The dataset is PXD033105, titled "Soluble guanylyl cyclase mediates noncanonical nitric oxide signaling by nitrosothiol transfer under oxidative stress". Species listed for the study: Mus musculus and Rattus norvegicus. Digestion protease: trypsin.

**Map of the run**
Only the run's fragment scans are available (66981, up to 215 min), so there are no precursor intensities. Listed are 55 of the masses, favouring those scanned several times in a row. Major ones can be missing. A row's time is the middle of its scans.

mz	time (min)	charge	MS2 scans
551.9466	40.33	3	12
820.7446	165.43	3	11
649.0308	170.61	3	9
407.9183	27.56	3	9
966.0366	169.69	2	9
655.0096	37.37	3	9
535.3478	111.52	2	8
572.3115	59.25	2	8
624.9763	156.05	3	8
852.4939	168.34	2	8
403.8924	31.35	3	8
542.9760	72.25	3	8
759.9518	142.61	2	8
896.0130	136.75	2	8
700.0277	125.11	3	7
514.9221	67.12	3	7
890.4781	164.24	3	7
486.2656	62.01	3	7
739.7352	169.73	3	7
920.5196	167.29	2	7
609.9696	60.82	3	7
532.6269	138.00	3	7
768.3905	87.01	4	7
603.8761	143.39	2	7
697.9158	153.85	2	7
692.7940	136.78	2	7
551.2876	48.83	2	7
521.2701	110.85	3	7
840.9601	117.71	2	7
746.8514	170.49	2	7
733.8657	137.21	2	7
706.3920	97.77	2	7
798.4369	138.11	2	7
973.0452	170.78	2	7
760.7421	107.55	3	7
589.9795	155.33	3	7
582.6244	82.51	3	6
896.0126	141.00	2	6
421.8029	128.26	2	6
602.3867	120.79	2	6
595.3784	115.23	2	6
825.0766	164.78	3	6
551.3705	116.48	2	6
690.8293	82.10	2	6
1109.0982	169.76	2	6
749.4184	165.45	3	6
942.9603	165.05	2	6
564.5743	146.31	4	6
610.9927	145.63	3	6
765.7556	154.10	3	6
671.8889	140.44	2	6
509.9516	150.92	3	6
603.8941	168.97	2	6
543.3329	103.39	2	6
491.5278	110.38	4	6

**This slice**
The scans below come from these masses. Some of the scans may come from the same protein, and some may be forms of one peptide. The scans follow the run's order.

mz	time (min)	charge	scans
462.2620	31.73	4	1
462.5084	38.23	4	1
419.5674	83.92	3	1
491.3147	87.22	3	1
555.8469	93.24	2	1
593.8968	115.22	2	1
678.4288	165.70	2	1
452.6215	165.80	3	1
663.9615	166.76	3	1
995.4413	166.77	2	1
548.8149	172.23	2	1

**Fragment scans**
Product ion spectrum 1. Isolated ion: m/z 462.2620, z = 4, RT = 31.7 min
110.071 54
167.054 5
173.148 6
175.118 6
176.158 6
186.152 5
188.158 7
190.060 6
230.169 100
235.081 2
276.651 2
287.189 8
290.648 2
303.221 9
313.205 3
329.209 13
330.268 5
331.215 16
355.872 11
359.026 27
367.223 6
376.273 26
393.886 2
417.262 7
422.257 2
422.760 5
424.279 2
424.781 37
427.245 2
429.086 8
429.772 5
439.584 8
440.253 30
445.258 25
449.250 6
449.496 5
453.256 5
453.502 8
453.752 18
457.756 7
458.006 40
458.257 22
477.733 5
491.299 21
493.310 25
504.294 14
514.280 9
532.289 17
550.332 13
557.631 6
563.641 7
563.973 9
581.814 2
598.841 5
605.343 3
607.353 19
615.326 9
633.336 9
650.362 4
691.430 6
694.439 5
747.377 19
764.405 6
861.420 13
Shortlist:
1) [TMT6plex]-TNSTNNHK[TMT6plex]DK[TMT6plex] (99%)
Protein: Neuroplastin (Nptn, P97546, Rattus norvegicus)
Annotated peaks: 110.07: imm H, 230.17: intact tag, 303.22: a1, 329.21: y4+++, 331.22: b1, 367.22: y5+++, 376.27: y1, 417.26: a2, 424.78: y3++, 427.25: b2-H2O, 445.26: b2, 457.76: p-H2O++++, 458.01: p-NH3++++, 458.26: p-NH3++++ 13C, 491.30: y2, 493.31: y4++, 504.29: a3, 514.28: b3-H2O, 532.29: b3, 550.33: y5++, 598.84: y6-NH3++, 605.34: a4, 607.35: y6++, 615.33: b4-H2O, 633.34: b4, 747.38: b5, 861.42: b6

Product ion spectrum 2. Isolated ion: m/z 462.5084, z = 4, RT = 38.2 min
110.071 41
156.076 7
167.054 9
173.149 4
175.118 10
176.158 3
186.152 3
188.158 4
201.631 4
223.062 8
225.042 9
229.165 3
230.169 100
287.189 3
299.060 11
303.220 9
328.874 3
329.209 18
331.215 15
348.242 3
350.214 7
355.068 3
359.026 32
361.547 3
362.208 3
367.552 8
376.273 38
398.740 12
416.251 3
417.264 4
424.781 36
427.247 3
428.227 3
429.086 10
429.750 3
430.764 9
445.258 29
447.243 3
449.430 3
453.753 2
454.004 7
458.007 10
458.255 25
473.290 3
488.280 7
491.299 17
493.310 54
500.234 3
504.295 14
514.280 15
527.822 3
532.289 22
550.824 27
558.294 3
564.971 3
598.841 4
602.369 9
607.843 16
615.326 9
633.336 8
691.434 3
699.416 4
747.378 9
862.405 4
Compared with scan 1, the neutral mass is about 0.99 Da heavier. Shared peaks include that scan's b3, b4, b5, y1, y2, y3++, y4++ and y4+++. Shifted by that mass, divided by the ion's charge: that scan's b6 to 862.41, y5++ to 550.82, y5+++ to 367.55, y6++ to 607.84.
Shortlist:
1) [TMT6plex]-TNSTNN[Deamidated]HK[TMT6plex]DK[TMT6plex] (98%)
Protein: Neuroplastin (Nptn, P97546, Rattus norvegicus)
Annotated peaks: 110.07: imm H, 230.17: intact tag, 303.22: a1, 329.21: y4+++, 331.22: b1, 367.55: y5+++, 376.27: y1, 417.26: a2, 424.78: y3++, 427.25: b2-H2O, 428.23: b2-NH3, 445.26: b2, 458.01: p-H2O++++, 458.26: p-NH3++++, 473.29: y2-H2O, 491.30: y2, 493.31: y4++, 500.23: b7++, 504.30: a3, 514.28: b3-H2O, 532.29: b3, 550.82: y5++, 598.84: y6-H2O++, 607.84: y6++, 615.33: b4-H2O, 633.34: b4, 747.38: b5, 862.41: b6

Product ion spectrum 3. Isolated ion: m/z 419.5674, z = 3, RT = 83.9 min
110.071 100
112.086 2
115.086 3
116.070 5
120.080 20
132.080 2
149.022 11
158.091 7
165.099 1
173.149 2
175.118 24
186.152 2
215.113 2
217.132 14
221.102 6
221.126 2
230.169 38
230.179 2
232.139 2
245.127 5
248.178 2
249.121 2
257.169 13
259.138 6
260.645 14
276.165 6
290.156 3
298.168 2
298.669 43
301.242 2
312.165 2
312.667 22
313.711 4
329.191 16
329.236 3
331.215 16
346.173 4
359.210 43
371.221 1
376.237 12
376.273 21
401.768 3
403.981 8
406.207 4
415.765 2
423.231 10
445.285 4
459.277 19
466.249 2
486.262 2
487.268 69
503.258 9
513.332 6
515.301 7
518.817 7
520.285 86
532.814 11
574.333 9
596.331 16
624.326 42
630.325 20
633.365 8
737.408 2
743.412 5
Shortlist:
1) [TMT6plex]-EQHLPFTR (99%)
Protein: Ankyrin-3 (Ank3, O70511, Rattus norvegicus)
Annotated peaks: 110.07: imm H, 112.09: imm R-NH3, 120.08: imm F, 158.09: y1-NH3, 175.12: y1, 217.13: int(PF-CO), 221.13: int(FT-CO), 230.17: intact tag, 245.13: int(PF), 249.12: int(FT), 259.14: y2-NH3, 260.65: y4++, 276.17: y2, 312.67: b3++, 331.22: a1, 346.17: int(PFT), 359.21: b1, 406.21: y3-NH3, 423.23: y3, 459.28: a2, 487.27: b2, 503.26: y4-NH3, 520.29: y4, 596.33: a3, 624.33: b3, 633.37: y5, 737.41: b4

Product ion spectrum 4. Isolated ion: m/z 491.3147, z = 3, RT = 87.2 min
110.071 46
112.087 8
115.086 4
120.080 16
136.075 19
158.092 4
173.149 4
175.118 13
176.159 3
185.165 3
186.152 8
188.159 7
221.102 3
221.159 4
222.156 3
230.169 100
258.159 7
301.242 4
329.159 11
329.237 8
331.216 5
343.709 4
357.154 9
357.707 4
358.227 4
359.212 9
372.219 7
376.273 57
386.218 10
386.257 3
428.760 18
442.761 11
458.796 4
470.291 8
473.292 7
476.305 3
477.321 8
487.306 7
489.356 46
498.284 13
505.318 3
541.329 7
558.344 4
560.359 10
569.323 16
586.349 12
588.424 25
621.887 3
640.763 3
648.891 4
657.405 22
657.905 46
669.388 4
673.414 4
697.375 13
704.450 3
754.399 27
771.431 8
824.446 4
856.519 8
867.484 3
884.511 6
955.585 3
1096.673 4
Shortlist:
1) [TMT6plex]-ERAQGIVLK[TMT6plex] (99%)
Protein: Actin-related protein 2/3 complex subunit 5-like protein (Arpc5l, A1L108, Rattus norvegicus)
Annotated peaks: 112.09: imm R-NH3, 230.17: intact tag, 258.16: b2++, 331.22: a1, 357.71: b4++, 359.21: b1, 376.27: y1, 386.22: b5++, 442.76: b6++, 489.36: y2, 498.28: b2-NH3, 569.32: b3-NH3, 586.35: b3, 588.42: y3, 697.38: b4-NH3, 754.40: b5-NH3, 771.43: b5, 856.52: a6, 867.48: b6-NH3, 884.51: b6, 1096.67: b8

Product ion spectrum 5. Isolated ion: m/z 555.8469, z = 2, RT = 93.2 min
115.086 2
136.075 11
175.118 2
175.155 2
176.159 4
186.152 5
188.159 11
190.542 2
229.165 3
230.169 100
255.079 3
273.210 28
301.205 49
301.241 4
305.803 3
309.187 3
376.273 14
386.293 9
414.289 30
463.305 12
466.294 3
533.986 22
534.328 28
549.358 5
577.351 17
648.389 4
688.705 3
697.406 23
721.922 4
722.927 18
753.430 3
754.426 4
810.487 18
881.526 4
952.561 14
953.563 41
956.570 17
Shortlist: unassigned

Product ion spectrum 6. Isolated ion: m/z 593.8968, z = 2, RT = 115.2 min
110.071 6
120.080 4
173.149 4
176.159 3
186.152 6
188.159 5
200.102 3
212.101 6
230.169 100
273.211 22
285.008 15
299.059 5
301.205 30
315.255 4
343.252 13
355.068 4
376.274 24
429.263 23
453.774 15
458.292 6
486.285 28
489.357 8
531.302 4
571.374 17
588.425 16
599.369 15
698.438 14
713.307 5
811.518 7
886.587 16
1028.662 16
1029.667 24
Compared with scan 4, the neutral mass is about 285.14 Da lighter. Recurring here: that scan's y1, y2 and y3. Moved by the same mass: that scan's b3 to 301.21 (b1 here), b5 to 486.29 (b3 here), b6 to 599.37 (b4 here), b8 to 811.52 (b6 here).
Shortlist:
1) [TMT6plex]-AQGIVLK[TMT6plex] (99%)
Protein: Actin-related protein 2/3 complex subunit 5-like protein (Arpc5l, A1L108, Rattus norvegicus)
Annotated peaks: 230.17: intact tag, 273.21: a1, 301.21: b1, 376.27: y1, 429.26: b2, 458.29: a3, 486.29: b3, 489.36: y2, 571.37: a4, 588.43: y3, 599.37: b4, 698.44: b5, 811.52: b6, 886.59: y6

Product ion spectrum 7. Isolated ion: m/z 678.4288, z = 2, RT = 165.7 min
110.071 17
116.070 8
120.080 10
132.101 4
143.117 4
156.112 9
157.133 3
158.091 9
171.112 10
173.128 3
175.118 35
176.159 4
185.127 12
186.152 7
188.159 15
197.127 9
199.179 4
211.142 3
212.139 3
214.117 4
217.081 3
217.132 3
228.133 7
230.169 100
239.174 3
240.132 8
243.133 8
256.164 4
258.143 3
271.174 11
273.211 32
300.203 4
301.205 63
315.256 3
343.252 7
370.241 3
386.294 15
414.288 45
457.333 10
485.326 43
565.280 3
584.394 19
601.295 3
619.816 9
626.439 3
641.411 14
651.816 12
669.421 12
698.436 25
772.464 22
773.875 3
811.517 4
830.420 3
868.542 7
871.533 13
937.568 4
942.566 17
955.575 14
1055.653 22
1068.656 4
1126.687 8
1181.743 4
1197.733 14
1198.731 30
Shortlist:
1) [TMT6plex]-ALAVGGLGSIIR (99%)
Protein: Actin-related protein 2/3 complex subunit 5-like protein (Arpc5l, A1L108, Rattus norvegicus)
Annotated peaks: 143.12: int(AV-CO), 157.13: int(LA-CO), 158.09: y1-NH3, 171.11: int(AV), 175.12: y1, 185.13: int(LA), 214.12: int(VGG), 228.13: int(AVG), 230.17: intact tag, 240.13: int(LGS-H2O), 258.14: int(LGS), 271.17: y2-NH3, 273.21: a1, 301.21: b1, 386.29: a2, 414.29: b2, 457.33: a3, 485.33: b3, 584.39: b4, 641.41: b5, 669.42: p-H2O++, 698.44: b6, 772.46: y8, 811.52: b7, 868.54: b8, 871.53: y9, 937.57: b9-H2O, 942.57: y10, 955.58: b9, 1055.65: y11, 1068.66: b10, 1181.74: b11

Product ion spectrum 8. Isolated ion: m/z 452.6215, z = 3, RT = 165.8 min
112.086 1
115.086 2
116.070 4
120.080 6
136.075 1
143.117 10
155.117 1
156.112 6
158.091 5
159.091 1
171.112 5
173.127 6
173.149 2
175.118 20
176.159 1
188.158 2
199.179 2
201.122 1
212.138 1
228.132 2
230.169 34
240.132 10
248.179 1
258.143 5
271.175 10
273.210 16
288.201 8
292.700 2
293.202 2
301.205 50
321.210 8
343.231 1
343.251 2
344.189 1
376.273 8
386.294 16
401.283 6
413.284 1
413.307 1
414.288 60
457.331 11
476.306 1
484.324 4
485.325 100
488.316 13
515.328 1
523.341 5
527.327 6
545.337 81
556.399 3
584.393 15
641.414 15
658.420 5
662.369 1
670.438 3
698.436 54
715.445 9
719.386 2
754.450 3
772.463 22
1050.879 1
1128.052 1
The same neutral mass as scan 7, in a different charge state and at about the same time. The peaks in common include that scan's b1, b2, b3, b4, b5, b6, y1 and y8.
Shortlist:
1) [TMT6plex]-ALAVGGLGSIIR (99%)
Protein: Actin-related protein 2/3 complex subunit 5-like protein (Arpc5l, A1L108, Rattus norvegicus)
Annotated peaks: 112.09: imm R-NH3, 143.12: int(AV-CO), 158.09: y1-NH3, 171.11: int(AV), 173.13: int(SI-CO), 175.12: y1, 201.12: int(SI), 228.13: int(AVG), 230.17: intact tag, 240.13: int(LGS-H2O), 258.14: int(LGS), 271.18: y2-NH3, 273.21: a1, 288.20: y2, 301.21: b1, 386.29: a2, 401.28: y3, 414.29: b2, 457.33: a3, 485.33: b3, 488.32: y4, 527.33: y5-H2O, 545.34: y5, 556.40: a4, 584.39: b4, 641.41: b5, 658.42: y6, 670.44: a6, 698.44: b6, 715.45: y7, 754.45: y8-H2O, 772.46: y8

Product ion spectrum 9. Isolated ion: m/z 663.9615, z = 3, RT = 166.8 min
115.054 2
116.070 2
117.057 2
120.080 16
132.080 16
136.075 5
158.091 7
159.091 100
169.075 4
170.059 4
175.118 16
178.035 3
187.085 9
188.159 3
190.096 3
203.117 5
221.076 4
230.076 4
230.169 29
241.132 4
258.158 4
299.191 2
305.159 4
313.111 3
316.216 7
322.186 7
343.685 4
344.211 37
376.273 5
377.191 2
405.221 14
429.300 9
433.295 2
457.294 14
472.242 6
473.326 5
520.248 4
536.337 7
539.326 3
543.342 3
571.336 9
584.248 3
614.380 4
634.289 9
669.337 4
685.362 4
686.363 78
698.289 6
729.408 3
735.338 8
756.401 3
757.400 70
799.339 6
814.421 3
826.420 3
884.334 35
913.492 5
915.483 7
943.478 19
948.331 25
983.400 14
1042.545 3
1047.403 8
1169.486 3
Shortlist:
1) [TMT6plex]-NINDAWVC[Methylthio]TNDM[Oxidation]FR (99%)
Protein: Nuclear transport factor 2 (Nutf2, P61972, Rattus norvegicus)
Annotated peaks: 120.08: imm F, 158.09: y1-NH3, 159.09: imm W, 175.12: y1, 230.08: int(ND), 230.17: intact tag, 305.16: y2-NH3, 316.22: a1, 322.19: y2, 344.21: b1, 405.22: y3-CH4SO, 429.30: a2, 457.29: b2, 520.25: y4-CH4SO, 543.34: a3, 571.34: b3, 584.25: y4, 634.29: y5-CH4SO, 669.34: b4-NH3, 686.36: b4, 698.29: y5, 729.41: a5, 735.34: y6-CH4SO, 757.40: b5, 799.34: y6, 884.33: y7-CH4SO, 915.48: a6, 943.48: b6, 948.33: y7, 983.40: y8-CH4SO, 1042.55: b7, 1047.40: y8, 1169.49: y9-CH4SO

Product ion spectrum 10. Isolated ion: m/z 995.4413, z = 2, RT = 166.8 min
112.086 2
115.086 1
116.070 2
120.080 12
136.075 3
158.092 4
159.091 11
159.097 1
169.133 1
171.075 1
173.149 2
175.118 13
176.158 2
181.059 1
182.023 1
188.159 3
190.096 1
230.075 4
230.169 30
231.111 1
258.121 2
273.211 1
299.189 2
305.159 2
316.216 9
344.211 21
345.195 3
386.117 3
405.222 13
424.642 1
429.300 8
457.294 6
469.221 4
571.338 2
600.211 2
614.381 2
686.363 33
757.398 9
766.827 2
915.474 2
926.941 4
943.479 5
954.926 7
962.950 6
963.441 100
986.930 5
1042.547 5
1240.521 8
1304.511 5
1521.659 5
The same neutral mass as scan 9, in a different charge state and at about the same time. The peaks in common include scan 9's b1, b2, b3, b4, b5, b6, b7 and y1.
Shortlist:
1) [TMT6plex]-NINDAWVC[Methylthio]TNDM[Oxidation]FR (99%)
Protein: Nuclear transport factor 2 (Nutf2, P61972, Rattus norvegicus)
Annotated peaks: 112.09: imm R-NH3, 120.08: imm F, 158.09: y1-NH3, 159.09: imm W, 175.12: y1, 230.08: int(ND), 230.17: intact tag, 258.12: int(AW), 305.16: y2-NH3, 316.22: a1, 344.21: b1, 405.22: y3-CH4SO, 429.30: a2, 457.29: b2, 469.22: y3, 571.34: b3, 686.36: b4, 757.40: b5, 943.48: b6, 963.44: p-CH4SO++, 986.93: p-NH3++, 1042.55: b7, 1240.52: y10-CH4SO, 1304.51: y10, 1521.66: b11

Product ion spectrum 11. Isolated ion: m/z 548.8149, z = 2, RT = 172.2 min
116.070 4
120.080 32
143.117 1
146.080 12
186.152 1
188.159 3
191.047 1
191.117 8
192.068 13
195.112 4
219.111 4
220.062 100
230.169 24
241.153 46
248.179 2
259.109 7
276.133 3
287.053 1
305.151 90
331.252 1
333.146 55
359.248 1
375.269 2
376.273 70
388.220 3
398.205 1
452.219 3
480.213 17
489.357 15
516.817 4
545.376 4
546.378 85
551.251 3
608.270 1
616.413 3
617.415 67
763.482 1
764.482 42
Shortlist: unknown

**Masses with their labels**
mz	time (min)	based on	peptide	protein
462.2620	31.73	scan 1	[TMT6plex]-TNSTNNHK[TMT6plex]DK[TMT6plex]	Nptn
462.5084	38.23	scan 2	[TMT6plex]-TNSTNN[Deamidated]HK[TMT6plex]DK[TMT6plex]	Nptn
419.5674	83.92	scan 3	[TMT6plex]-EQHLPFTR	Ank3
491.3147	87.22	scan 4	[TMT6plex]-ERAQGIVLK[TMT6plex]	Arpc5l
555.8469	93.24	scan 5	unknown	-
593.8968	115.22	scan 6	[TMT6plex]-AQGIVLK[TMT6plex]	Arpc5l
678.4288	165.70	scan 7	[TMT6plex]-ALAVGGLGSIIR	Arpc5l
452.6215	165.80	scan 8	[TMT6plex]-ALAVGGLGSIIR	Arpc5l
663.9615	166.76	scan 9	[TMT6plex]-NINDAWVC[Methylthio]TNDM[Oxidation]FR	Nutf2
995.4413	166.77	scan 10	[TMT6plex]-NINDAWVC[Methylthio]TNDM[Oxidation]FR	Nutf2
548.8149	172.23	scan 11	unknown	-

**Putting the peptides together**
- Scans 4, 6, 7 and 8: 3 peptides of Actin-related protein 2/3 complex subunit 5-like protein (Arpc5l, A1L108, Rattus norvegicus). These scans cover residues 75-83 and 134-145 of its 153 residues.